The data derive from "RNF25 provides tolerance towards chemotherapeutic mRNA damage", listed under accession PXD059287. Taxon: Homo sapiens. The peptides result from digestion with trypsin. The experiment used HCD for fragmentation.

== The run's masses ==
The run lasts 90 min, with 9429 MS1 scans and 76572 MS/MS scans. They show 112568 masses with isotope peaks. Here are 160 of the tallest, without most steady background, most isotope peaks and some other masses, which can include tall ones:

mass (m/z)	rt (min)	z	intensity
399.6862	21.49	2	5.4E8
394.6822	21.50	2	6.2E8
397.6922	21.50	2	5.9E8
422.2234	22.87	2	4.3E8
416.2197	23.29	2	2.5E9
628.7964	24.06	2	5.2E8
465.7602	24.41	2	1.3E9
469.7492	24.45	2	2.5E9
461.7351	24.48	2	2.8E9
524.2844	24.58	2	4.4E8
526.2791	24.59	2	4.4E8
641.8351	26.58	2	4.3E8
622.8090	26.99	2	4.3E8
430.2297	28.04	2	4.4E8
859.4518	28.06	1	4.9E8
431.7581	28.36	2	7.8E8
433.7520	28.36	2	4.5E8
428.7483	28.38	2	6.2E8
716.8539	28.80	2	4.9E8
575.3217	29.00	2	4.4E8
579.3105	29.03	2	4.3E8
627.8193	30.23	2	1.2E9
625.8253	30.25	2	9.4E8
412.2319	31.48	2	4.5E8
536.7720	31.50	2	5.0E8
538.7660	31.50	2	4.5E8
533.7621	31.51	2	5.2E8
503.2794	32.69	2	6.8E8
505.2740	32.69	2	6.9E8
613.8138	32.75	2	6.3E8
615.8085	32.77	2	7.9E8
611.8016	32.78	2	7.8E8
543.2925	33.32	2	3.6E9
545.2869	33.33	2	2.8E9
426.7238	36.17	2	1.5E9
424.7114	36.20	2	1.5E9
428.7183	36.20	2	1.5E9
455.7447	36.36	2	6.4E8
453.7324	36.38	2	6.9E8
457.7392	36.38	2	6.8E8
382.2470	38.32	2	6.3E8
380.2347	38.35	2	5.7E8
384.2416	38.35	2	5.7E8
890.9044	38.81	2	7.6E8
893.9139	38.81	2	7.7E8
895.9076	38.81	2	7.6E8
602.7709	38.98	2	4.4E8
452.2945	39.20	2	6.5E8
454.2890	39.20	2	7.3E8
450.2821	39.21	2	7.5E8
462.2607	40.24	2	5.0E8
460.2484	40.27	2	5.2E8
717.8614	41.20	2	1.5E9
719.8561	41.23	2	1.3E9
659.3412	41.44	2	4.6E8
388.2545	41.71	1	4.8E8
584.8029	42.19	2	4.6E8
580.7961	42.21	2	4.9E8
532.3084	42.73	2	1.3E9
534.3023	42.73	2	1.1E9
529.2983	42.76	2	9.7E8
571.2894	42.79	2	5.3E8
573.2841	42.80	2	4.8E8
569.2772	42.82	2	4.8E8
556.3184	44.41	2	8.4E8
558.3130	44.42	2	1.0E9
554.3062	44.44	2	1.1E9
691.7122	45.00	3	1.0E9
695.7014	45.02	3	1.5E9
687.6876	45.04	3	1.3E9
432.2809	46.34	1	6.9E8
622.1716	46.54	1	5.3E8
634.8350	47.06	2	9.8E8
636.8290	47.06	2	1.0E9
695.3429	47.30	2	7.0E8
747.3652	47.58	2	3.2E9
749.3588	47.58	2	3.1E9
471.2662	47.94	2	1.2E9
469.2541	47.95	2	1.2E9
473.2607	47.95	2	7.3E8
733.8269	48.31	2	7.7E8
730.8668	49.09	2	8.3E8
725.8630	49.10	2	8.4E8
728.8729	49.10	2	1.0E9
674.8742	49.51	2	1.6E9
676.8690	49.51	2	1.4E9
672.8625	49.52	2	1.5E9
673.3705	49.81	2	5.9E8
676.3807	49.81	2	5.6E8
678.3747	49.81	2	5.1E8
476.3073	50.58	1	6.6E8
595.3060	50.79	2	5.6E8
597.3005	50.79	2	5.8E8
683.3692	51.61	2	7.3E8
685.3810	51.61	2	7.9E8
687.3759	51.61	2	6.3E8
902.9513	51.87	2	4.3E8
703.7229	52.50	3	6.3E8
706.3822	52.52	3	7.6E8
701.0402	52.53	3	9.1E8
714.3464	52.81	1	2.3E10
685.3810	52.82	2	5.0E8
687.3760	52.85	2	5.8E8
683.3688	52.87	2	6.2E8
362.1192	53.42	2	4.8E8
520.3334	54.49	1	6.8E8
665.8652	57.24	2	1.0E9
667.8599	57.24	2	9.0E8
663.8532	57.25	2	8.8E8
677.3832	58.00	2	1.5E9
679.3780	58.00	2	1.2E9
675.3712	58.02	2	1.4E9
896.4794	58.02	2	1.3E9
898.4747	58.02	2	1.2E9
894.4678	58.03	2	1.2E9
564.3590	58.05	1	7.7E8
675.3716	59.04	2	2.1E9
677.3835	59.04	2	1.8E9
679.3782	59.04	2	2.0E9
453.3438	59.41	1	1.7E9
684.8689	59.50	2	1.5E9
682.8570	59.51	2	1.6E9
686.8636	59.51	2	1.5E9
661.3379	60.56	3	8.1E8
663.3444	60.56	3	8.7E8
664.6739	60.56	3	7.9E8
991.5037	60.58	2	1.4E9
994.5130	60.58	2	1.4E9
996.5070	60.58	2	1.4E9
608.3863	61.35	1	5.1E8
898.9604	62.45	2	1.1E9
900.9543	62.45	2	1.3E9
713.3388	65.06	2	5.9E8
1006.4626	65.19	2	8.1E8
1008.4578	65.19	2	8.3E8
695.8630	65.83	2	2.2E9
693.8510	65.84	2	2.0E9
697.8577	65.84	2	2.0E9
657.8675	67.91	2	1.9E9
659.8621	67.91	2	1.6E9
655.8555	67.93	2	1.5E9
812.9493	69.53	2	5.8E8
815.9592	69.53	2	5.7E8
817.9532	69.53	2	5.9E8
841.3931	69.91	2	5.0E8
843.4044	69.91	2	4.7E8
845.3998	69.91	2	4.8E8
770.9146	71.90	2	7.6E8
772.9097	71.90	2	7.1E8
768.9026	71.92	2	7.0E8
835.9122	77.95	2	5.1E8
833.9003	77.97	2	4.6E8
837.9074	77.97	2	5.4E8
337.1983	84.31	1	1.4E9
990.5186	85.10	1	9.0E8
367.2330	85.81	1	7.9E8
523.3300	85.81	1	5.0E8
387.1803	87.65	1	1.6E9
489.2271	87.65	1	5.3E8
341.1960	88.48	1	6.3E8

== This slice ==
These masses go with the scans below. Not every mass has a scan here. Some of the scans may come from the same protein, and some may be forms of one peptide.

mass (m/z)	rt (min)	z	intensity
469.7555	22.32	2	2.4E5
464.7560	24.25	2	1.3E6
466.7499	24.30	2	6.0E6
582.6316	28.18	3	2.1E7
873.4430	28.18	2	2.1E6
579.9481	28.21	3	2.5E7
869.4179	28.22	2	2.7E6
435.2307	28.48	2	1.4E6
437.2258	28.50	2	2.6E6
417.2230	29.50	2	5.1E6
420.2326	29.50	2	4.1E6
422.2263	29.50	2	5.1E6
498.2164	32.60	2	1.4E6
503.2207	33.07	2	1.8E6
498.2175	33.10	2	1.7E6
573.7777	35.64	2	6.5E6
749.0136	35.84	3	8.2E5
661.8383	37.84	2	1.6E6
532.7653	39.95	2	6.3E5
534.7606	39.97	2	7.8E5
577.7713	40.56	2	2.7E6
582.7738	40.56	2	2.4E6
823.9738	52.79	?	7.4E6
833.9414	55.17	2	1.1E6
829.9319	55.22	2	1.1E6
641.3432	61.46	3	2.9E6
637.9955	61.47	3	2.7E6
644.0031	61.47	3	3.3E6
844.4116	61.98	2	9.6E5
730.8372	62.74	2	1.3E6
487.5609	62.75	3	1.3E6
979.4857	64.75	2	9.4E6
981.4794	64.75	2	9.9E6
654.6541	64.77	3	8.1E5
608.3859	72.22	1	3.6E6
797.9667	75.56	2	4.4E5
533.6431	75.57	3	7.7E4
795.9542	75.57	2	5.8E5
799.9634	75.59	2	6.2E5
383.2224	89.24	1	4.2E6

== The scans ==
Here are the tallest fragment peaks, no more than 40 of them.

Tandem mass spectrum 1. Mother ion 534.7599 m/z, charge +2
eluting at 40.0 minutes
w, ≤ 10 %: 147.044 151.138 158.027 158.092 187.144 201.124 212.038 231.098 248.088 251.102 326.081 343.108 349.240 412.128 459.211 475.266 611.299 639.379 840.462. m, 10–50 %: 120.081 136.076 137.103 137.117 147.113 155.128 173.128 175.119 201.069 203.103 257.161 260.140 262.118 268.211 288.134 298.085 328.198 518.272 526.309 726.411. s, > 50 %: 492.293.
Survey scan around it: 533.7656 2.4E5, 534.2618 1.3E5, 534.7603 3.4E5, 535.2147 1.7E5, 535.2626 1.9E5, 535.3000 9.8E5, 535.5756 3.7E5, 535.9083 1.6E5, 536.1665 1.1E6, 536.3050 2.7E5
Peptide call: C[+125.0477]NSLEEIK[+8.0142] 90%
From: Spectrin alpha chain, non-erythrocytic 1 (SPTAN1, Q13813)
What each peak is:
y1-H2O+: 137.117
y1+: 155.128
a1+: 201.069
y2+: 268.211
b2-NH3+: 326.081
b2+: 343.108
b3-H2O+: 412.128
internal SLEE: 459.211
y5+: 639.379
y6+: 726.411
y7+: 840.462

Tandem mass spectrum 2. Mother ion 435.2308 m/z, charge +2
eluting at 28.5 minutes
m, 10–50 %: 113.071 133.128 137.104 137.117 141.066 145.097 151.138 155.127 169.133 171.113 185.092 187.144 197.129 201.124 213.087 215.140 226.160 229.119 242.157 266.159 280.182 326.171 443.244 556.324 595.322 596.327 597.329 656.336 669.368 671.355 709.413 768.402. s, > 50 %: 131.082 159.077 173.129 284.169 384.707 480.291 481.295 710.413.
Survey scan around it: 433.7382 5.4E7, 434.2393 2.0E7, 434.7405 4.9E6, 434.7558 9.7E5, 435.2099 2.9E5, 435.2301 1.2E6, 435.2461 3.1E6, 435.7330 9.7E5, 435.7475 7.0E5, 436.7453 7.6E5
Peptide call: TPDLYEK[+4.0251] 99%
From: Zinc finger ZZ-type and EF-hand domain-containing protein 1 (ZZEF1, O43149)
What each peak is:
y1-H2O+: 133.128
y1+: 151.138
a2+: 171.113
y2+: 280.182
y6++: 384.707
y3+: 443.244
y4+: 556.324
y5+: 671.355
y6+: 768.402

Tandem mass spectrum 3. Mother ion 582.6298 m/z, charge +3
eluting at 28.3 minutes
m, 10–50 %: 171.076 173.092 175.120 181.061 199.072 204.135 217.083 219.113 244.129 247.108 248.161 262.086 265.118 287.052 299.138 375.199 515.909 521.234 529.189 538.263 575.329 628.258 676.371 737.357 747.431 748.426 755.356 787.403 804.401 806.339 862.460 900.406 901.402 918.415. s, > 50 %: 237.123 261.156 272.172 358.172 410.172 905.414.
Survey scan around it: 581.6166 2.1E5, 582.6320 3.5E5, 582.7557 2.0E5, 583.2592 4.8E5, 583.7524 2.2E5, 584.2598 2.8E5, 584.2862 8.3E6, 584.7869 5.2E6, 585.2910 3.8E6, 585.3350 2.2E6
Peptide call: TATDEAYK[+4.0251]DPSNLQGK[+4.0251] 55%; else other 45%
From: Spectrin alpha chain, non-erythrocytic 1 (SPTAN1, Q13813), if the peptide is right
What each peak is:
b2+: 173.092
y7+: 747.431
y14++: 787.403
y8+: 862.460

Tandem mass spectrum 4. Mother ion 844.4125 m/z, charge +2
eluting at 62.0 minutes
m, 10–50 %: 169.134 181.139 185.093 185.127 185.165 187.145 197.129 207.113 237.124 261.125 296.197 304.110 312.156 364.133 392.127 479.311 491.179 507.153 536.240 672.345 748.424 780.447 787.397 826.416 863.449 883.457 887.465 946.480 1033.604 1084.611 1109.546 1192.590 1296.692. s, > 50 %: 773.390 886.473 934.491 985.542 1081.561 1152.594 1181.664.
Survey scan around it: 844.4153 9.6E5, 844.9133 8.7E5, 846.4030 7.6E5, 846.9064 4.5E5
Peptide call: YC[+125.0477]DPVVLTYQAER[+6.0201] 90%
From: CCR4-NOT transcription complex subunit 1 (CNOT1, A5YKK6)
What each peak is:
y1+: 181.139
internal PVV: 296.197
internal DPV: 312.156
a2+: 364.133
b2+: 392.127
b3+: 507.153
y5+: 672.345
y6+: 773.390
y7+: 886.473
y8+: 985.542
y9+: 1084.611
y10+: 1181.664
y11+: 1296.692

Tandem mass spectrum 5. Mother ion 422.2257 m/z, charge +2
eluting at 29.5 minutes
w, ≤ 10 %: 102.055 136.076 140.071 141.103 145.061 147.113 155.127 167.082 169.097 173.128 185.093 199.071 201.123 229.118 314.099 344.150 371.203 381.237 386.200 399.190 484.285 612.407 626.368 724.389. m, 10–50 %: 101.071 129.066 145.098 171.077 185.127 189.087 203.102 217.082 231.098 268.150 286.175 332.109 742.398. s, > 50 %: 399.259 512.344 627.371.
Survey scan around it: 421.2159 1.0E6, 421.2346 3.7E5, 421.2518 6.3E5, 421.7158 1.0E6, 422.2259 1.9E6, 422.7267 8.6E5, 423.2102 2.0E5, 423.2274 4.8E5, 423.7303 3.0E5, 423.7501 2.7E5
Peptide call: TDDLITR[+10.0083] 99%
From: CCR4-NOT transcription complex subunit 1 (CNOT1, A5YKK6)
What each peak is:
y1+: 185.127
a2+: 189.087
b2-H2O+: 199.071
internal DL-CO: 201.123
b2+: 217.082
internal DL: 229.118
y2+: 286.175
b3-H2O+: 314.099
b3+: 332.109
y3+: 399.259
y4+: 512.344
y5+: 627.371
y6-H2O+: 724.389
y6+: 742.398

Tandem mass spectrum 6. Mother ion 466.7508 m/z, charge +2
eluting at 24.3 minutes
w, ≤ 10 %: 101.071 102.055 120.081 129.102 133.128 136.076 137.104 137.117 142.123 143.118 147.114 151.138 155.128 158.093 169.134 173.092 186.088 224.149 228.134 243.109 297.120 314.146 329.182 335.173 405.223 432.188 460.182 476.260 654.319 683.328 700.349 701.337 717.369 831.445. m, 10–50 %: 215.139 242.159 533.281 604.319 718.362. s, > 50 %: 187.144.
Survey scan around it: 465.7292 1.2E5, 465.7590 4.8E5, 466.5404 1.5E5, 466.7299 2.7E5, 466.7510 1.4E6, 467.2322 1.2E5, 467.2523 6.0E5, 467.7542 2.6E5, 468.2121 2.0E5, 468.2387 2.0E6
Peptide call: TLNAGAYSK[+8.0142] 99%
From: Palmitoyl-protein thioesterase 1 (PPT1, P50897)
What each peak is:
imm Y: 136.076
y1-H2O+: 137.117
y1+: 155.128
internal NA-CO: 158.093
internal NA: 186.088
a2+: 187.144
b2+: 215.139
y2-H2O+: 224.149
internal LN: 228.134
y2+: 242.159
internal NAG: 243.109
internal NAGA: 314.146
b3+: 329.182
y3+: 405.223
y4+: 476.260
y5+: 533.281
y6+: 604.319
y7-H2O+: 700.349
y7-NH3+: 701.337
y7+: 718.362
y8+: 831.445

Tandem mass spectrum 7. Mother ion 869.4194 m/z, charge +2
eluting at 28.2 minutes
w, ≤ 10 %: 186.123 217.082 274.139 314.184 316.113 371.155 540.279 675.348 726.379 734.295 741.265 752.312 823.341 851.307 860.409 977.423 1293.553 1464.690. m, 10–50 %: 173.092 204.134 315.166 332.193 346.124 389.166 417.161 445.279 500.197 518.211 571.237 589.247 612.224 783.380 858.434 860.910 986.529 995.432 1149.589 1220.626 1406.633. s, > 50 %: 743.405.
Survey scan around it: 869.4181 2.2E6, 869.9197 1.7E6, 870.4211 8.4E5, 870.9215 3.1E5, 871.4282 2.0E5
Peptide call: TATDEAYKDPSNLQGK 99%
From: Spectrin alpha chain, non-erythrocytic 1 (SPTAN1, Q13813)
What each peak is:
b2+: 173.092
y2-H2O+: 186.123
y2+: 204.134
internal TD: 217.082
b3+: 274.139
y3-H2O+: 314.184
y3-NH3+: 315.166
internal DEA: 316.113
y3+: 332.193
internal TDE: 346.124
b4-H2O+: 371.155
b4+: 389.166
internal ATDE: 417.161
y4+: 445.279
b5-H2O+: 500.197
b5+: 518.211
internal PSNLQ: 540.279
b6-H2O+: 571.237
b6+: 589.247
y12++: 675.348
y7-NH3+: 726.379
b7-H2O+: 734.295
y7+: 743.405
b7+: 752.312
y14++: 783.380
y8+: 858.434
precursor-H2O++: 860.409
precursor-NH3++: 860.910
b9-H2O+: 977.423
y9+: 986.529
b9+: 995.432
y10+: 1149.589
y11+: 1220.626
b12+: 1293.553
b13+: 1406.633
y13+: 1464.690

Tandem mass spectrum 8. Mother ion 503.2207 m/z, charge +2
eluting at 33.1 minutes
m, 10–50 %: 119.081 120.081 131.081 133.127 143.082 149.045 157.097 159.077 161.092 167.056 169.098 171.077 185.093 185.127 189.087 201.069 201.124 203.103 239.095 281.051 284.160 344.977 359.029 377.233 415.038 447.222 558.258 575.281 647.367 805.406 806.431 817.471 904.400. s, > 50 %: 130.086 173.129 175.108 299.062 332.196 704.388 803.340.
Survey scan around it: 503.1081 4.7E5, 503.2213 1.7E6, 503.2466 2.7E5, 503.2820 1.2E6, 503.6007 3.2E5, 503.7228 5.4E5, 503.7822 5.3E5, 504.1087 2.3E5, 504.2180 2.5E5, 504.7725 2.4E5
Peptide call: TTC[+125.0477]QDFR[+10.0083] 90%
From: Cysteine-rich protein 2-binding protein (KAT14, Q9H8E8)
What each peak is:
imm F: 120.081
a2+: 175.108
b2-H2O+: 185.093
y1+: 185.127
b2+: 203.103
y2+: 332.196
y3+: 447.222
y4-NH3+: 558.258
y4+: 575.281
y5+: 803.340

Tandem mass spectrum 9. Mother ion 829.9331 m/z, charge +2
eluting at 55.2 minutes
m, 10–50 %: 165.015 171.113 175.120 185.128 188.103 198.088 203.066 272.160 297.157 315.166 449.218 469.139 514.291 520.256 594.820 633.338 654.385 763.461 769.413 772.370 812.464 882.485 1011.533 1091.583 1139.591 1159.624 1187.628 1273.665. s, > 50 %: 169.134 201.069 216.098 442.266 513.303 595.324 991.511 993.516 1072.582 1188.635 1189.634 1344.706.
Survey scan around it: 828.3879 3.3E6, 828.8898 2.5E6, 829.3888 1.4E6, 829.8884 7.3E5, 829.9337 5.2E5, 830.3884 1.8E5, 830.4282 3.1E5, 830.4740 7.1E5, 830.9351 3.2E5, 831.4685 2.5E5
Peptide call: NTVANSPQTLLAGMNK 99%
From: ATP-binding cassette sub-family E member 1 (ABCE1, P61221)
What each peak is:
a2+: 188.103
b2-H2O+: 198.088
b2+: 216.098
internal TVA: 272.160
b3-H2O+: 297.157
b3+: 315.166
y4+: 449.218
y5+: 520.256
y6+: 633.338
y10+: 1072.582
b11+: 1139.591
y11+: 1159.624
y12+: 1273.665
y13+: 1344.706

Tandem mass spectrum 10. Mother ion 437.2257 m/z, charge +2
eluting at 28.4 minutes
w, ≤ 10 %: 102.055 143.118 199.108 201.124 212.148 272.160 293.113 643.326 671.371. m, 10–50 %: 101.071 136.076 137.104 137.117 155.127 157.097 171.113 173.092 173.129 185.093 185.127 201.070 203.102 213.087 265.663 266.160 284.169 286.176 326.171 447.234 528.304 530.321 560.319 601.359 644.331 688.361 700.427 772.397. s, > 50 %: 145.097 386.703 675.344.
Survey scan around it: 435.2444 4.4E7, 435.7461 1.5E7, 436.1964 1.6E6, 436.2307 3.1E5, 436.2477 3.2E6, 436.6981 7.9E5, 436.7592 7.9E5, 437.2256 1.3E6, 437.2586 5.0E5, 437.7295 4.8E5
Compared with scan 2, the neutral mass is about 3.99 Da heavier. Moved by the same mass: that scan's y1+ to 155.127, y2+ to 284.169, y3+ to 447.234, y4+ to 560.319, y5+ to 675.344.
Peptide call: TPDLYEK[+8.0142] 99%
From: Zinc finger ZZ-type and EF-hand domain-containing protein 1 (ZZEF1, O43149)
What each peak is:
imm E: 102.055
imm Y: 136.076
y1-H2O+: 137.117
y1+: 155.127
a2+: 171.113
b2+: 199.108
y2-H2O+: 266.160
y2+: 284.169
internal PDL: 326.171
y6++: 386.703
y3+: 447.234
y4+: 560.319
y5+: 675.344
y6+: 772.397

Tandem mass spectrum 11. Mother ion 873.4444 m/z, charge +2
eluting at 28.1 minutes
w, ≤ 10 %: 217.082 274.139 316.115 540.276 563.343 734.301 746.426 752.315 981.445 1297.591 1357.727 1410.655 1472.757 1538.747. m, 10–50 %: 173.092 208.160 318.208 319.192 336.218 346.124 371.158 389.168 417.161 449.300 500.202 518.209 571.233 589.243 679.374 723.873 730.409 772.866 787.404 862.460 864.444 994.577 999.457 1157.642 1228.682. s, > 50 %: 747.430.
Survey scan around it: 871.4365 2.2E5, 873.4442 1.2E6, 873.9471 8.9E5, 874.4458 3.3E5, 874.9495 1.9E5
Relative to scan 7, this peptide measures about 8.05 Da heavier. Shared peaks include scan 7's b2+, b3+, b4+, b5+, b6+ and b7+. Shifted by that mass, divided by the ion's charge: scan 7's y9+ to 994.577, y10+ to 1157.642, y11+ to 1228.682, y12++ to 679.374, y13+ to 1472.757.
Peptide call: TATDEAYK[+4.0251]DPSNLQGK[+4.0251] 99%
From: Spectrin alpha chain, non-erythrocytic 1 (SPTAN1, Q13813)
What each peak is:
b2+: 173.092
y2+: 208.160
internal TD: 217.082
b3+: 274.139
internal DEA: 316.115
y3-H2O+: 318.208
y3-NH3+: 319.192
y3+: 336.218
internal TDE: 346.124
b4-H2O+: 371.158
b4+: 389.168
internal ATDE: 417.161
y4+: 449.300
b5-H2O+: 500.202
b5+: 518.209
internal PSNLQ: 540.276
y5+: 563.343
b6-H2O+: 571.233
b6+: 589.243
y12++: 679.374
y7-NH3+: 730.409
b7-H2O+: 734.301
y7+: 747.430
b7+: 752.315
y14++: 787.404
y8+: 862.460
precursor-H2O++: 864.444
b9-H2O+: 981.445
y9+: 994.577
b9+: 999.457
y10+: 1157.642
y11+: 1228.682
b12+: 1297.591
y12+: 1357.727
b13+: 1410.655
y13+: 1472.757
b14+: 1538.747

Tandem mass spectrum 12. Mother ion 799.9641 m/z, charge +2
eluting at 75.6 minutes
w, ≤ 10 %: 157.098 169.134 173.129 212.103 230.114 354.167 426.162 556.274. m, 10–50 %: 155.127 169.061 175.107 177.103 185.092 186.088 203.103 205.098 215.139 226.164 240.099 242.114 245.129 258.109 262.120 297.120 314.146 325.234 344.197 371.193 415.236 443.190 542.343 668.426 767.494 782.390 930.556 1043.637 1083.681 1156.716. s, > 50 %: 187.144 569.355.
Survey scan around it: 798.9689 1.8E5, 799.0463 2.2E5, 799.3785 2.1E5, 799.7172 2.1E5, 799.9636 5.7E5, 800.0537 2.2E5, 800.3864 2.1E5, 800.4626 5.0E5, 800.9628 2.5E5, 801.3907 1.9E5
Peptide call: GQQELLYVVPFVAK[+8.0142] 90%
From: CCR4-NOT transcription complex subunit 1 (CNOT1, A5YKK6)
What each peak is:
y1+: 155.127
b2-NH3+: 169.061
b2+: 186.088
y2+: 226.164
internal QE-CO: 230.114
internal QE-H2O: 240.099
internal PF: 245.129
internal QE: 258.109
b3-NH3+: 297.120
b3+: 314.146
y3+: 325.234
internal VPF: 344.197
internal QEL: 371.193
internal PFVA: 415.236
b4-NH3+: 426.162
b4+: 443.190
b5+: 556.274
y5+: 569.355
y6+: 668.426
y7+: 767.494
y8+: 930.556
y9+: 1043.637
y10+: 1156.716

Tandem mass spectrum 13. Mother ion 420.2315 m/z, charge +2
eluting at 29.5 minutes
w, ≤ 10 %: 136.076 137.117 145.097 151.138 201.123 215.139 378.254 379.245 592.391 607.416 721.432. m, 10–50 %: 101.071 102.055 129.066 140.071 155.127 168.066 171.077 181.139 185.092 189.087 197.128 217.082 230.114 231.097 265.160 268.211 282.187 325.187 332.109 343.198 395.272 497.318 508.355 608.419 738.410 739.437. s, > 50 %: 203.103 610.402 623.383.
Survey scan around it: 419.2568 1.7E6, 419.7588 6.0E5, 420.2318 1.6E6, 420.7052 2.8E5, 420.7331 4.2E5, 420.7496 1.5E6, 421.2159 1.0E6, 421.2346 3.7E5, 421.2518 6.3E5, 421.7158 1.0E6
Against scan 5, the neutral mass is about 3.99 Da lighter. Recurring here: that scan's b2+ and b3+. Shifted by that mass: scan 5's y1+ to 181.139, y2+ to 282.187, y3+ to 395.272, y4+ to 508.355, y5+ to 623.383.
Peptide call: TDDLITR[+6.0201] 99%
From: CCR4-NOT transcription complex subunit 1 (CNOT1, A5YKK6)
What each peak is:
y1+: 181.139
a2+: 189.087
b2+: 217.082
y2-NH3+: 265.160
y2+: 282.187
b3+: 332.109
y3+: 395.272
y4+: 508.355
y5+: 623.383
y6+: 738.410

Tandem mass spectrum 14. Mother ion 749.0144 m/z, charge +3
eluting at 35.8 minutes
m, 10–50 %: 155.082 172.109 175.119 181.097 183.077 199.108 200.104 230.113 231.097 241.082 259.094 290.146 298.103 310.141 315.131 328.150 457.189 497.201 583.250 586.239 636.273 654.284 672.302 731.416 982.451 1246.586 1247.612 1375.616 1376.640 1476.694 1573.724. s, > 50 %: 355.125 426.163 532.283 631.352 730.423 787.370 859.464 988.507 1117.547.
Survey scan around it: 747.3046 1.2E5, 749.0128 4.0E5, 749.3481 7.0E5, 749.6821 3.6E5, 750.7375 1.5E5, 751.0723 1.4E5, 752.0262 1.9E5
Peptide call: QADGAASAPTEEEEEVVK[+114.0429]DR 99%
From: FERM, ARHGEF and pleckstrin domain-containing protein 1 (FARP1, Q9Y4F1)
What each peak is:
a2+: 172.109
y1+: 175.119
internal PT-H2O: 181.097
b2-NH3+: 183.077
internal PT: 199.108
b2+: 200.104
internal AAS: 230.113
internal TE: 231.097
internal EE-H2O: 241.082
internal EE: 259.094
y2+: 290.146
b3-NH3+: 298.103
internal PTE-H2O: 310.141
b3+: 315.131
internal PTE: 328.150
b4-NH3+: 355.125
b5-NH3+: 426.163
b6-NH3+: 497.201
y3+: 532.283
b7-H2O+: 583.250
internal PTEEE: 586.239
y4+: 631.352
b8-H2O+: 654.284
b8+: 672.302
y5+: 730.423
y12++: 787.370
y6+: 859.464
y7+: 988.507
y8+: 1117.547
y9+: 1246.586
y11+: 1476.694
y12+: 1573.724

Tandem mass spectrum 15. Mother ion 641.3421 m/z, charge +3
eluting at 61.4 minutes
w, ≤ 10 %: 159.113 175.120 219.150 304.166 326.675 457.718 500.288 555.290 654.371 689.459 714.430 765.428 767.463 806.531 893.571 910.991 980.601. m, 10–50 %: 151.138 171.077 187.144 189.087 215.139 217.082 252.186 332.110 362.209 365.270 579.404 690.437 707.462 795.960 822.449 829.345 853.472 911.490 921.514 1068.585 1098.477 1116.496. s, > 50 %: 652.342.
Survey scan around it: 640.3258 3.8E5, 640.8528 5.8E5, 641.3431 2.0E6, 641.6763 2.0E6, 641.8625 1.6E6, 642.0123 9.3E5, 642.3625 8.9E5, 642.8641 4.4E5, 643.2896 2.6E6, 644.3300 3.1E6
Peptide call: TDDYGR[+6.0201]DLSSVQTLLTK[+4.0251] 99%
From: Spectrin alpha chain, non-erythrocytic 1 (SPTAN1, Q13813)
What each peak is:
y1+: 151.138
internal TL-CO: 187.144
a2+: 189.087
internal TL: 215.139
b2+: 217.082
y2+: 252.186
b3+: 332.110
y3+: 365.270
y5+: 579.404
y6-H2O+: 689.459
y6-NH3+: 690.437
y6+: 707.462
y13++: 714.430
y14++: 795.960
y7+: 806.531
b7+: 829.345
y15++: 853.472
y8+: 893.571
y16++: 910.991
y16++ iso1: 911.490
y9+: 980.601
b10-H2O+: 1098.477
b10+: 1116.496

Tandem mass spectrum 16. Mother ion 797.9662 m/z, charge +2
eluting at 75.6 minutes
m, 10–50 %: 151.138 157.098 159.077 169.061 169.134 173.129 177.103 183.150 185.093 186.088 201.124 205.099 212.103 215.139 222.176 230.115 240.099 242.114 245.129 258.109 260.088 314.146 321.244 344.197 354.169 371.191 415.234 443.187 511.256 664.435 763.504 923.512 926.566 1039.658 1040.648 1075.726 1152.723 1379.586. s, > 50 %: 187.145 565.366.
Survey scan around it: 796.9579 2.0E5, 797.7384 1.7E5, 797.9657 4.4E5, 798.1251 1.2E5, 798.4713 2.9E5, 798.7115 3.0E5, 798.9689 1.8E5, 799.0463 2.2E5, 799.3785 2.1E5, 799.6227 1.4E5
Relative to scan 12, this peptide measures about 4.00 Da lighter. Shared peaks include scan 12's b2+, b3+ and b4+. Shifted by that mass: that scan's y3+ to 321.244, y5+ to 565.366, y6+ to 664.435, y7+ to 763.504, y8+ to 926.566.
Peptide call: GQQELLYVVPFVAK[+4.0251] 99%
From: CCR4-NOT transcription complex subunit 1 (CNOT1, A5YKK6)
What each peak is:
y1+: 151.138
b2-NH3+: 169.061
b2+: 186.088
y2+: 222.176
internal QE-CO: 230.115
internal QE-H2O: 240.099
internal PF: 245.129
internal QE: 258.109
b3+: 314.146
y3+: 321.244
internal VPF: 344.197
internal QEL: 371.191
internal PFVA: 415.234
b4+: 443.187
y5+: 565.366
y6+: 664.435
y7+: 763.504
y8+: 926.566
y9+: 1039.658

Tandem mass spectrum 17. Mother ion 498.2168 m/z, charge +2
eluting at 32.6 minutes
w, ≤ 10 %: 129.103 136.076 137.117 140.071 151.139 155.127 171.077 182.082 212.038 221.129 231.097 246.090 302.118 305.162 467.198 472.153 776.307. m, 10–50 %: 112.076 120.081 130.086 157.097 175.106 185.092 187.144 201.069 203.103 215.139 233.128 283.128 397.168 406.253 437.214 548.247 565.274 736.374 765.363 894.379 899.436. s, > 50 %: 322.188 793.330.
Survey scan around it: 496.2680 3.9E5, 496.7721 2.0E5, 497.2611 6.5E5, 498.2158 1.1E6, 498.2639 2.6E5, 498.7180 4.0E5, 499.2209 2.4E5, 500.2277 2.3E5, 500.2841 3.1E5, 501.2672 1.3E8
Relative to scan 8, the neutral mass is about 10.01 Da lighter. Recurring here: that scan's b2+. Shifted by that mass: that scan's y2+ to 322.188, y3+ to 437.214, y4+ to 565.274, y5+ to 793.330.
Peptide call: TTC[+125.0477]QDFR 90%
From: Cysteine-rich protein 2-binding protein (KAT14, Q9H8E8)
What each peak is:
imm F: 120.081
a2+: 175.106
b2-H2O+: 185.092
b2+: 203.103
y2-NH3+: 305.162
y2+: 322.188
y5++: 397.168
y3+: 437.214
internal C[+125.0477]QD: 472.153
y4-NH3+: 548.247
y4+: 565.274
y5-NH3+: 776.307
y5+: 793.330
y6+: 894.379

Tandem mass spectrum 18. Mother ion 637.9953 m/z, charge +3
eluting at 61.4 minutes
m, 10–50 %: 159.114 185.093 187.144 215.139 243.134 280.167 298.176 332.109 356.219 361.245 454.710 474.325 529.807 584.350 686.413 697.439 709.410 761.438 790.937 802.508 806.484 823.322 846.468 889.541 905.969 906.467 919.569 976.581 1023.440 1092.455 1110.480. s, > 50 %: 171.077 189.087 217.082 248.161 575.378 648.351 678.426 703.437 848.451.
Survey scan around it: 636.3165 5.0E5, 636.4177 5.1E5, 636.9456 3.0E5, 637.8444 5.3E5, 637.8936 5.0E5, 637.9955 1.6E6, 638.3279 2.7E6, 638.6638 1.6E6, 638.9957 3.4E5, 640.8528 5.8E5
Relative to scan 15, this peptide measures about 10.04 Da lighter. Recurring here: that scan's b2+ and b3+. Shifted by that mass, divided by the ion's charge: scan 15's y13++ to 709.410, y14++ to 790.937, y15++ to 848.451, y16++ to 905.969.
Peptide call: TDDYGRDLSSVQTLLTK 99%
From: Spectrin alpha chain, non-erythrocytic 1 (SPTAN1, Q13813)
What each peak is:
internal TL-CO: 187.144
a2+: 189.087
internal TL: 215.139
b2+: 217.082
y2+: 248.161
b3+: 332.109
y3+: 361.245
y4+: 474.325
y5+: 575.378
y6-NH3+: 686.413
y6+: 703.437
y13++: 709.410
y14++: 790.937
y7+: 802.508
b7+: 823.322
y15++: 848.451
y8+: 889.541
y16++: 905.969
y16++ iso1: 906.467
y9+: 976.581
b9+: 1023.440
b10-H2O+: 1092.455
b10+: 1110.480

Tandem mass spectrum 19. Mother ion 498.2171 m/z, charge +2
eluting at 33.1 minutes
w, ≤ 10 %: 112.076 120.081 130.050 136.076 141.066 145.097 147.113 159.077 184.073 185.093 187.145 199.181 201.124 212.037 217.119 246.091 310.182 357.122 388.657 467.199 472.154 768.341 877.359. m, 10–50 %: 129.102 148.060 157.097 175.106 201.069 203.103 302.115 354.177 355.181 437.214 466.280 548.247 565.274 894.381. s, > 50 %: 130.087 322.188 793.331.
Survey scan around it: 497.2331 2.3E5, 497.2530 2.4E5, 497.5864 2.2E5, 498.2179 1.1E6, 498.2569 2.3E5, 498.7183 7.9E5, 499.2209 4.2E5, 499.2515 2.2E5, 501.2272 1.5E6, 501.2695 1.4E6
The same precursor as scan 17 and at about the same time. Shared peaks include scan 17's b2+, y2+, y3+, y4+, y5+ and y6+.
Peptide call: TTC[+125.0477]QDFR 90%
From: Cysteine-rich protein 2-binding protein (KAT14, Q9H8E8)
What each peak is:
imm F: 120.081
a2+: 175.106
b2-H2O+: 185.093
b2+: 203.103
y2+: 322.188
internal C[+125.0477]Q: 357.122
y5-NH3++: 388.657
y3+: 437.214
internal C[+125.0477]QD: 472.154
y4-NH3+: 548.247
y4+: 565.274
y5+: 793.331
y6-NH3+: 877.359
y6+: 894.381

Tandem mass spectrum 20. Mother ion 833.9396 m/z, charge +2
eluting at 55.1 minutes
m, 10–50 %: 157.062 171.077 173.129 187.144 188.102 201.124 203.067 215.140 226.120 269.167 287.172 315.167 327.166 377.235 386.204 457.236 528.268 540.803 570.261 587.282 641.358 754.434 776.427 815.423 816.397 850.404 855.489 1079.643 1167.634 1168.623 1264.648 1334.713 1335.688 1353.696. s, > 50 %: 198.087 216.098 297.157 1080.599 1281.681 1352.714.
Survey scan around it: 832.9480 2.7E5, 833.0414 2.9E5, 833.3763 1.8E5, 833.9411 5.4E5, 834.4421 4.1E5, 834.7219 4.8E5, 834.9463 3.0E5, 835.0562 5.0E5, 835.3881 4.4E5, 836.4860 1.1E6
Relative to scan 9, the neutral mass is about 8.01 Da heavier. The peaks in common include scan 9's b2+ and b3+. Moved by the same mass: scan 9's y4+ to 457.236, y5+ to 528.268, y6+ to 641.358, y10+ to 1080.599, y11+ to 1167.634.
Peptide call: NTVANSPQTLLAGMNK[+8.0142] 99%
From: ATP-binding cassette sub-family E member 1 (ABCE1, P61221)
What each peak is:
internal TV-CO: 173.129
internal TL-CO: 187.144
a2+: 188.102
b2-H2O+: 198.087
internal TV: 201.124
internal TL: 215.140
b2+: 216.098
internal PQ: 226.120
y2+: 269.167
a3+: 287.172
b3-H2O+: 297.157
b3+: 315.167
internal PQT: 327.166
b4+: 386.204
y4+: 457.236
y5+: 528.268
y10++: 540.803
b6-NH3+: 570.261
b6+: 587.282
y6+: 641.358
y7+: 754.434
y8+: 855.489
y10+: 1080.599
y11+: 1167.634
y12-NH3+: 1264.648
y12+: 1281.681
y13-H2O+: 1334.713
y13-NH3+: 1335.688
y13+: 1352.714

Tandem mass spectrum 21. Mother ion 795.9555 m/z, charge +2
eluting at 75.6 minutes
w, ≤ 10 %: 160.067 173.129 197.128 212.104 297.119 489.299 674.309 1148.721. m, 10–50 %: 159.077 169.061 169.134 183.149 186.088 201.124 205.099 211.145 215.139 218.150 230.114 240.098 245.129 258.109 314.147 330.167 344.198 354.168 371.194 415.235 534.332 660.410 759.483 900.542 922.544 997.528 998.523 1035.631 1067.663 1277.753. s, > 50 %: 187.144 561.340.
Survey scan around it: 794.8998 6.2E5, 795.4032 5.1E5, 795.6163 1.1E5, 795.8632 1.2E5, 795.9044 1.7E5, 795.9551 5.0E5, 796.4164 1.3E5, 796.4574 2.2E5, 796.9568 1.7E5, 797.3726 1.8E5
Compared with scan 16, this peptide measures about 4.02 Da lighter. Shared peaks include scan 16's b2+ and b3+. Shifted by that mass: scan 16's y2+ to 218.150, y5+ to 561.340, y6+ to 660.410, y7+ to 759.483, y8+ to 922.544.
Peptide call: GQQELLYVVPFVAK 90%
From: CCR4-NOT transcription complex subunit 1 (CNOT1, A5YKK6)
What each peak is:
b2-NH3+: 169.061
internal VP-CO: 169.134
b2+: 186.088
internal VP: 197.128
y2-NH3+: 201.124
y2+: 218.150
internal QE-CO: 230.114
internal QE-H2O: 240.098
internal PF: 245.129
internal QE: 258.109
b3-NH3+: 297.119
b3+: 314.147
internal VPF: 344.198
internal QEL: 371.194
internal PFVA: 415.235
y5+: 561.340
y6+: 660.410
y7+: 759.483
y8+: 922.544
y9+: 1035.631
y10+: 1148.721
y11+: 1277.753

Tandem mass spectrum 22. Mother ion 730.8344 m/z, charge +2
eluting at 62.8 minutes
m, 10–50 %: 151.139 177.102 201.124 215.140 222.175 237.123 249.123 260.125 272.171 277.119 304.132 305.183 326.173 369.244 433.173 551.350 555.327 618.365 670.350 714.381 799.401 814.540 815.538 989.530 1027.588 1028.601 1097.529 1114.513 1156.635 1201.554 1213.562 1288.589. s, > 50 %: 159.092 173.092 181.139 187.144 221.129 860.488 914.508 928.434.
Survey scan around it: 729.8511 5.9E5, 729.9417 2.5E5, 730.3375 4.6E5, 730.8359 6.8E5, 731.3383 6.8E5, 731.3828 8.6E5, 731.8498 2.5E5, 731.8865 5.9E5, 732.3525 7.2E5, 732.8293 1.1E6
Peptide call: TASSWEEDWFAK[+4.0251] 99%
From: Carbohydrate sulfotransferase 12 (CHST12, Q9NRB3)
What each peak is:
y1+: 151.139
imm W: 159.092
b2+: 173.092
y2+: 222.175
b3+: 260.125
y3+: 369.244
y4+: 555.327
y5+: 670.350
y6+: 799.401
y7+: 928.434
y8+: 1114.513
y9+: 1201.554
y10+: 1288.589

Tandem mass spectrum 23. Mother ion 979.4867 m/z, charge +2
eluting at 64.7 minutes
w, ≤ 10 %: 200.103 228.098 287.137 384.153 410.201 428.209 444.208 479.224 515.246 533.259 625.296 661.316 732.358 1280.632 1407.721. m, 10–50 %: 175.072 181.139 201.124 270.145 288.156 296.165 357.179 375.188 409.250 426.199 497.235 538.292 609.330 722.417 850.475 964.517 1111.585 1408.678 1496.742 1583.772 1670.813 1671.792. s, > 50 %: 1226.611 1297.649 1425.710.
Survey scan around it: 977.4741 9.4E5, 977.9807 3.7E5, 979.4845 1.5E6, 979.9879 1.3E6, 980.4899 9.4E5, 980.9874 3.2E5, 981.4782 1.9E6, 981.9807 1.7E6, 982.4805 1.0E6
Peptide call: SSLSSAQADFNQLAELDR[+6.0201] 99%
From: Spectrin alpha chain, non-erythrocytic 1 (SPTAN1, Q13813)
What each peak is:
b2+: 175.072
y1+: 181.139
internal AQ: 200.103
internal SL: 201.124
b3-H2O+: 270.145
internal SAQ: 287.137
b3+: 288.156
y2+: 296.165
b4-H2O+: 357.179
b4+: 375.188
y3+: 409.250
b5-H2O+: 444.208
b6-H2O+: 515.246
b6+: 533.259
y4+: 538.292
y5+: 609.330
b7+: 661.316
y6+: 722.417
b8+: 732.358
y7+: 850.475
y8+: 964.517
y9+: 1111.585
y10+: 1226.611
y11-NH3+: 1280.632
y11+: 1297.649
y12-NH3+: 1408.678
y12+: 1425.710
y13+: 1496.742
y14+: 1583.772
y15+: 1670.813

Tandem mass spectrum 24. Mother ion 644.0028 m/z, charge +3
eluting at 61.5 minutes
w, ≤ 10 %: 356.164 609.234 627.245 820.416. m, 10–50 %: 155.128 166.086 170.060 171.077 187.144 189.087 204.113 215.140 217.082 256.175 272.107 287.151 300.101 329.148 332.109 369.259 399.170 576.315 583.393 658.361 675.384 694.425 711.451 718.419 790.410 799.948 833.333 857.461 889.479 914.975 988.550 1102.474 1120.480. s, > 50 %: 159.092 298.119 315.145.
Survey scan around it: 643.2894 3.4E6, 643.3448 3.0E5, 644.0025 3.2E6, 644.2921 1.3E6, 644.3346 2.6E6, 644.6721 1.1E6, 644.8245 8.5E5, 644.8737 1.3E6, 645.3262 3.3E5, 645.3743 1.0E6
Compared with scan 18, the neutral mass is about 18.02 Da heavier. The peaks in common include scan 18's b2+ and b3+. Shifted by that mass, divided by the ion's charge: scan 18's y13++ to 718.419, y14++ to 799.948, y15++ to 857.461, y16++ to 914.975.
Peptide call: TDDYGR[+10.0083]DLSSVQTLLTK[+8.0142] 99%
From: Spectrin alpha chain, non-erythrocytic 1 (SPTAN1, Q13813)
What each peak is:
y1+: 155.128
a2+: 189.087
b2+: 217.082
y2+: 256.175
b3+: 332.109
y3+: 369.259
y5+: 583.393
y6-NH3+: 694.425
y6+: 711.451
y13++: 718.419
y14++: 799.948
b7+: 833.333
y15++: 857.461
y16++: 914.975
b10-H2O+: 1102.474
b10+: 1120.480

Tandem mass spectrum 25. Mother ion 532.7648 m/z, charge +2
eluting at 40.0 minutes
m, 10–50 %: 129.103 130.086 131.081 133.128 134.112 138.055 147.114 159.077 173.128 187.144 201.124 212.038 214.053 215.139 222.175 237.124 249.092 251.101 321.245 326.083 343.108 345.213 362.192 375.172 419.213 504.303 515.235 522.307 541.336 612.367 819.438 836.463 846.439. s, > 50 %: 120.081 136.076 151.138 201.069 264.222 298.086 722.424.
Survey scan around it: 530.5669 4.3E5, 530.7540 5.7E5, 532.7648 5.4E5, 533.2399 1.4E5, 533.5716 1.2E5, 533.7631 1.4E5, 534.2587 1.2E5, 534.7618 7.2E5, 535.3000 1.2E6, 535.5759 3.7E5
Against scan 1, the neutral mass is about 3.99 Da lighter. Recurring here: scan 1's b2+. Moved by the same mass: scan 1's y1+ to 151.138, y2+ to 264.222, y6+ to 722.424, y7+ to 836.463.
Peptide call: C[+125.0477]NSLEEIK[+4.0251] 85%; else other 15%
From: Spectrin alpha chain, non-erythrocytic 1 (SPTAN1, Q13813)
What each peak is:
y1-H2O+: 133.128
y1-NH3+: 134.112
y1+: 151.138
a1+: 201.069
y2+: 264.222
b2-NH3+: 326.083
b2+: 343.108
y4-H2O+: 504.303
y4+: 522.307
y6+: 722.424
y7-NH3+: 819.438
y7+: 836.463

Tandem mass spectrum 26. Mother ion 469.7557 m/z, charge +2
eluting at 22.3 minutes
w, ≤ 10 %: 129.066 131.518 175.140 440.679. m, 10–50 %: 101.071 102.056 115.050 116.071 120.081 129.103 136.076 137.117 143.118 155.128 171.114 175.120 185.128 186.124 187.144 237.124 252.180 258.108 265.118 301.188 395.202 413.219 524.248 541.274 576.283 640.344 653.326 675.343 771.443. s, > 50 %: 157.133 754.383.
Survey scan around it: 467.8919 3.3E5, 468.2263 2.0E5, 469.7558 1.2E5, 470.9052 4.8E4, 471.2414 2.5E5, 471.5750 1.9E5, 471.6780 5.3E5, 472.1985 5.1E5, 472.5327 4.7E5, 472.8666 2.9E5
Peptide call: AINVQEEK[+8.0142] 99%
From: Spectrin alpha chain, non-erythrocytic 1 (SPTAN1, Q13813)
What each peak is:
imm Q: 101.071
imm E: 102.056
y1-H2O+: 137.117
y1+: 155.128
a2+: 157.133
b2+: 185.128
y3-H2O+: 395.202
y3+: 413.219
y4-NH3+: 524.248
y4+: 541.274
y5+: 640.344
y6+: 754.383

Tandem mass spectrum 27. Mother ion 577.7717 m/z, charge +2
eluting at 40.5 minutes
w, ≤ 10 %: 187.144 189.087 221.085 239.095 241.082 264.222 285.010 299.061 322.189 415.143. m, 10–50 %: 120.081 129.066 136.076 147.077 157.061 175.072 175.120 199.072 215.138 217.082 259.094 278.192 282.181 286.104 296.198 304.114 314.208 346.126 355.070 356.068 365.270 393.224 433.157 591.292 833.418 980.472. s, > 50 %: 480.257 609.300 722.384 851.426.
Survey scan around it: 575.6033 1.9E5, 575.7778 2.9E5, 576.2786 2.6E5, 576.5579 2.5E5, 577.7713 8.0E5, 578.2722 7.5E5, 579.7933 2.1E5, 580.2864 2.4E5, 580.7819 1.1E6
Peptide call: SSEEIESAFR 99%
From: Spectrin alpha chain, non-erythrocytic 1 (SPTAN1, Q13813)
What each peak is:
imm F: 120.081
a2+: 147.077
b2-H2O+: 157.061
b2+: 175.072
y1+: 175.120
internal SE-CO: 189.087
internal SE-H2O: 199.072
internal SE: 217.082
internal EE-H2O: 241.082
internal EE: 259.094
b3-H2O+: 286.104
b3+: 304.114
y2+: 322.189
internal SEE: 346.126
y3+: 393.224
b4-H2O+: 415.143
b4+: 433.157
y4+: 480.257
y5-H2O+: 591.292
y5+: 609.300
y6+: 722.384
y7-H2O+: 833.418
y7+: 851.426
y8+: 980.472

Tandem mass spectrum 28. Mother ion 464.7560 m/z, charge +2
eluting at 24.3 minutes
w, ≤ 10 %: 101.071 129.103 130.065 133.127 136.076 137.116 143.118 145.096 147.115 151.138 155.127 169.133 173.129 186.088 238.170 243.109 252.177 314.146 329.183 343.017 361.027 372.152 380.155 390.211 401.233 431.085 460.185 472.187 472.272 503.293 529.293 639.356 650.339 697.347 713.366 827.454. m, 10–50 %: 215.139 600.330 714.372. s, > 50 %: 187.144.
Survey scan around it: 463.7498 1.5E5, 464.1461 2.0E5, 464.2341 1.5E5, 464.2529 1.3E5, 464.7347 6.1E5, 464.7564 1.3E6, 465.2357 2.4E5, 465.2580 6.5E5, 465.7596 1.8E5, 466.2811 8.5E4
Against scan 6, the neutral mass is about 3.99 Da lighter. The peaks in common include that scan's b2+ and b3+. Shifted by that mass: that scan's y1+ to 151.138, y2+ to 238.170, y3+ to 401.233, y4+ to 472.272, y5+ to 529.293.
Peptide call: TLNAGAYSK[+4.0251] 99%
From: Palmitoyl-protein thioesterase 1 (PPT1, P50897)
What each peak is:
y1-H2O+: 133.127
imm Y: 136.076
y1+: 151.138
internal NA: 186.088
a2+: 187.144
b2+: 215.139
y2+: 238.170
internal NAG: 243.109
internal NAGA: 314.146
b3+: 329.183
y3+: 401.233
y4+: 472.272
y5+: 529.293
y6+: 600.330
y7-NH3+: 697.347
y7+: 714.372
y8+: 827.454

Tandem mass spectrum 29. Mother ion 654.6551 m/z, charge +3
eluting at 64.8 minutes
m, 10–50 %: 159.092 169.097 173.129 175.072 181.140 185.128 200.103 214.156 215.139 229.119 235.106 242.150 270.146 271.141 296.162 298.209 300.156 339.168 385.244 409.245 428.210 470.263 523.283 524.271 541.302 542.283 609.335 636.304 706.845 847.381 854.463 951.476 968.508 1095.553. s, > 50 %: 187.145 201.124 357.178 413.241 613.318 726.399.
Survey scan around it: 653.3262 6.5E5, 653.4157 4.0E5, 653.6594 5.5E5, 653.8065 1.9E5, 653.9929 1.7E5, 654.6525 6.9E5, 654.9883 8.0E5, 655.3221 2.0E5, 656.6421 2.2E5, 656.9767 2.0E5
Relative to scan 23, this peptide measures about 3.98 Da heavier. Recurring here: scan 23's b2+. Moved by the same mass: scan 23's y1+ to 185.128, y2+ to 300.156, y3+ to 413.241, y4+ to 542.283, y5+ to 613.318.
Peptide call: SSLSSAQADFNQLAELDR[+10.0083] 99%
From: Spectrin alpha chain, non-erythrocytic 1 (SPTAN1, Q13813)
What each peak is:
internal SL-CO: 173.129
b2+: 175.072
y1+: 185.128
internal AQ: 200.103
internal SL: 201.124
internal QL-CO: 214.156
internal LD: 229.119
internal QL: 242.150
b3-H2O+: 270.146
internal AQA: 271.141
y2+: 300.156
b4-H2O+: 357.178
y3+: 413.241
y4-H2O+: 524.271
y4+: 542.283
y5+: 613.318
y12-NH3++: 706.845
y6+: 726.399
b9+: 847.381
y7+: 854.463
y8-NH3+: 951.476
y8+: 968.508

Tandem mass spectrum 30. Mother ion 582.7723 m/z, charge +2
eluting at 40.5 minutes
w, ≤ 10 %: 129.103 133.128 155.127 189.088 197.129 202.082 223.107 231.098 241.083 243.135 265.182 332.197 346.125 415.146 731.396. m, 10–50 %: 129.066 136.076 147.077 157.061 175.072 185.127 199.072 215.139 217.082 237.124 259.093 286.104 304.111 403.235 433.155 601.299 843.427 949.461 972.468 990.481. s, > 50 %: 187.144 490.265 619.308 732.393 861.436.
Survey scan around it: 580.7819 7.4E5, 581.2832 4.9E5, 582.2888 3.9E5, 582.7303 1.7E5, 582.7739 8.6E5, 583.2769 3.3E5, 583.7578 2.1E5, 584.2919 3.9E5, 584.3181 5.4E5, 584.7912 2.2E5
Compared with scan 27, the neutral mass is about 10.00 Da heavier. Shared peaks include scan 27's b2+, b3+ and b4+. Moved by the same mass: that scan's y1+ to 185.127, y2+ to 332.197, y3+ to 403.235, y4+ to 490.265, y5+ to 619.308.
Peptide call: SSEEIESAFR[+10.0083] 99%
From: Spectrin alpha chain, non-erythrocytic 1 (SPTAN1, Q13813)
What each peak is:
a2+: 147.077
b2-H2O+: 157.061
b2+: 175.072
y1+: 185.127
internal SE-CO: 189.088
internal SE-H2O: 199.072
internal EI-CO: 215.139
internal SE: 217.082
internal EE-CO: 231.098
internal EE-H2O: 241.083
internal EI: 243.135
internal EE: 259.093
b3-H2O+: 286.104
b3+: 304.111
y2+: 332.197
internal SEE: 346.125
y3+: 403.235
b4-H2O+: 415.146
b4+: 433.155
y4+: 490.265
y5-H2O+: 601.299
y5+: 619.308
y6+: 732.393
y7-H2O+: 843.427
y7+: 861.436
y8-H2O+: 972.468
y8+: 990.481

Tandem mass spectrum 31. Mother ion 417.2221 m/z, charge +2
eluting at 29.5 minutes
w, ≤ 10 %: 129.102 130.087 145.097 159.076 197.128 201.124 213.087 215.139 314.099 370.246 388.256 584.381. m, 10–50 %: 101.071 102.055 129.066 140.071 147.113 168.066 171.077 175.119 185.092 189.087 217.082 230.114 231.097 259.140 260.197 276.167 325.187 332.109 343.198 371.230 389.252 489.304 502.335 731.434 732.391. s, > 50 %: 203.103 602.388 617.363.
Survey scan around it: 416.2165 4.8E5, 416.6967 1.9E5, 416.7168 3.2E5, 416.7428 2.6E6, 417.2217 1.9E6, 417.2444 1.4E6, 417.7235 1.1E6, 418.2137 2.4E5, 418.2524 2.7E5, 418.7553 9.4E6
Against scan 13, the neutral mass is about 6.02 Da lighter. The peaks in common include scan 13's b2+ and b3+. Shifted by that mass: scan 13's y1+ to 175.119, y2+ to 276.167, y3+ to 389.252, y4+ to 502.335, y5+ to 617.363.
Peptide call: TDDLITR 99%
From: CCR4-NOT transcription complex subunit 1 (CNOT1, A5YKK6)
What each peak is:
y1+: 175.119
a2+: 189.087
b2+: 217.082
y2-NH3+: 259.140
y2+: 276.167
b3-H2O+: 314.099
b3+: 332.109
y3+: 389.252
y4+: 502.335
y5+: 617.363
y6+: 732.391
Probably co-isolated: TELTQIK (2+), giving y1+ 147.113, b2+ 231.097, y2+ 260.197, y3+ 388.256, y4+ 489.304, y5+ 602.388, y6+ 731.434

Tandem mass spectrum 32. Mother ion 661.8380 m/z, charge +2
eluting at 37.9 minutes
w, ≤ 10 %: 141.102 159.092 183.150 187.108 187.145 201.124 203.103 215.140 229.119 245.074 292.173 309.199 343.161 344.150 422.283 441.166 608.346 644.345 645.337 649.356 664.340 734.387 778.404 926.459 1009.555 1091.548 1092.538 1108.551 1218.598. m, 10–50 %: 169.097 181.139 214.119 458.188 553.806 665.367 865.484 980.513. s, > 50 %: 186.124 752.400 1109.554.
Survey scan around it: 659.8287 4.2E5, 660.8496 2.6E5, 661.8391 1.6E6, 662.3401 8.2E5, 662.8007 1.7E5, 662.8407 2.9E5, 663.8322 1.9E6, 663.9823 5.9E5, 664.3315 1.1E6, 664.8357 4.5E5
Peptide call: NVEDLSGGELQR[+6.0201] 99%
From: ATP-binding cassette sub-family E member 1 (ABCE1, P61221)
What each peak is:
y1+: 181.139
a2+: 186.124
internal LS: 201.124
b2+: 214.119
internal VE: 229.119
y2-NH3+: 292.173
y2+: 309.199
b3+: 343.161
y3+: 422.283
b4-NH3+: 441.166
b4+: 458.188
y5+: 608.346
y6+: 665.367
y7-H2O+: 734.387
y7+: 752.400
y8+: 865.484
y9+: 980.513
y10-H2O+: 1091.548
y10-NH3+: 1092.538
y10+: 1109.554

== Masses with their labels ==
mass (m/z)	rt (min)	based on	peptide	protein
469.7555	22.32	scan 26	AINVQEEK[+8.0142]	SPTAN1
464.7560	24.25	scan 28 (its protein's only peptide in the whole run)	TLNAGAYSK[+4.0251]	PPT1 (rests on one peptide)
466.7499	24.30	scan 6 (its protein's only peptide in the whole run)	TLNAGAYSK[+8.0142]	PPT1 (rests on one peptide)
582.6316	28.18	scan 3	TATDEAYK[+4.0251]DPSNLQGK[+4.0251] (uncertain)	SPTAN1, if the peptide is right
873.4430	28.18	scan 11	TATDEAYK[+4.0251]DPSNLQGK[+4.0251]	SPTAN1
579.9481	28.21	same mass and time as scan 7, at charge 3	TATDEAYKDPSNLQGK	SPTAN1
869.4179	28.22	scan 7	TATDEAYKDPSNLQGK	SPTAN1
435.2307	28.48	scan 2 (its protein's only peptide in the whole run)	TPDLYEK[+4.0251]	ZZEF1 (rests on one peptide)
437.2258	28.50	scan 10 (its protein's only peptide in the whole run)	TPDLYEK[+8.0142]	ZZEF1 (rests on one peptide)
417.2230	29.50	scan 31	TDDLITR	CNOT1
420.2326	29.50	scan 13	TDDLITR[+6.0201]	CNOT1
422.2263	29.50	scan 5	TDDLITR[+10.0083]	CNOT1
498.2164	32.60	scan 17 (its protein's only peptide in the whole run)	TTC[+125.0477]QDFR	KAT14 (rests on one peptide)
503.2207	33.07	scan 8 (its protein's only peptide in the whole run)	TTC[+125.0477]QDFR[+10.0083]	KAT14 (rests on one peptide)
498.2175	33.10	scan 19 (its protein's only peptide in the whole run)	TTC[+125.0477]QDFR	KAT14 (rests on one peptide)
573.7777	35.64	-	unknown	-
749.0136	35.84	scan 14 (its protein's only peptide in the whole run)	QADGAASAPTEEEEEVVK[+114.0429]DR	FARP1 (rests on one peptide)
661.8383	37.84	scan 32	NVEDLSGGELQR[+6.0201]	ABCE1
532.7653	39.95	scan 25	C[+125.0477]NSLEEIK[+4.0251]	SPTAN1
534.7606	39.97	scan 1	C[+125.0477]NSLEEIK[+8.0142]	SPTAN1
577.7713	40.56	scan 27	SSEEIESAFR	SPTAN1
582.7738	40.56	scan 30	SSEEIESAFR[+10.0083]	SPTAN1
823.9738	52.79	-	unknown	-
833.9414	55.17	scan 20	NTVANSPQTLLAGMNK[+8.0142]	ABCE1
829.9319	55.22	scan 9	NTVANSPQTLLAGMNK	ABCE1
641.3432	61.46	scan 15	TDDYGR[+6.0201]DLSSVQTLLTK[+4.0251]	SPTAN1
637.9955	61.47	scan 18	TDDYGRDLSSVQTLLTK	SPTAN1
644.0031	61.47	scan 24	TDDYGR[+10.0083]DLSSVQTLLTK[+8.0142]	SPTAN1
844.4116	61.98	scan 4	YC[+125.0477]DPVVLTYQAER[+6.0201]	CNOT1
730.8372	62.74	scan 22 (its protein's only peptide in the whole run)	TASSWEEDWFAK[+4.0251]	CHST12 (rests on one peptide)
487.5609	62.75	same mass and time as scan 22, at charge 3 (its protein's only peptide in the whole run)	TASSWEEDWFAK[+4.0251]	CHST12 (rests on one peptide)
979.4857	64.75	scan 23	SSLSSAQADFNQLAELDR[+6.0201]	SPTAN1
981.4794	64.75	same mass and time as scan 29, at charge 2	SSLSSAQADFNQLAELDR[+10.0083]	SPTAN1
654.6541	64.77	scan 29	SSLSSAQADFNQLAELDR[+10.0083]	SPTAN1
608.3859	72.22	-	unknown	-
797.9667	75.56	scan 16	GQQELLYVVPFVAK[+4.0251]	CNOT1
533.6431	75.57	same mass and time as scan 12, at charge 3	GQQELLYVVPFVAK[+8.0142]	CNOT1
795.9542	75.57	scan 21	GQQELLYVVPFVAK	CNOT1
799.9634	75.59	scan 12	GQQELLYVVPFVAK[+8.0142]	CNOT1
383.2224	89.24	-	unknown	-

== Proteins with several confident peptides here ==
- Scans 1, 7, 11, 15, 18, 23, 24, 25, 26, 27, 29 and 30: 6 peptides of Spectrin alpha chain, non-erythrocytic 1 (SPTAN1, Q13813). These scans cover residues 595-610, 1493-1500, 2001-2017, 2120-2127, 2138-2155 and 2405-2414 of its 2472 residues. Scan 3 may belong here too.
- Scans 4, 5, 12, 13, 16, 21 and 31: 3 peptides of CCR4-NOT transcription complex subunit 1 (CNOT1, A5YKK6). These scans cover residues 1228-1241, 1540-1552 and 1891-1897 of its 2376 residues.
- Scans 9, 20 and 32: 2 peptides of ATP-binding cassette sub-family E member 1 (ABCE1, P61221). These scans cover residues 213-224 and 542-557 of its 599 residues.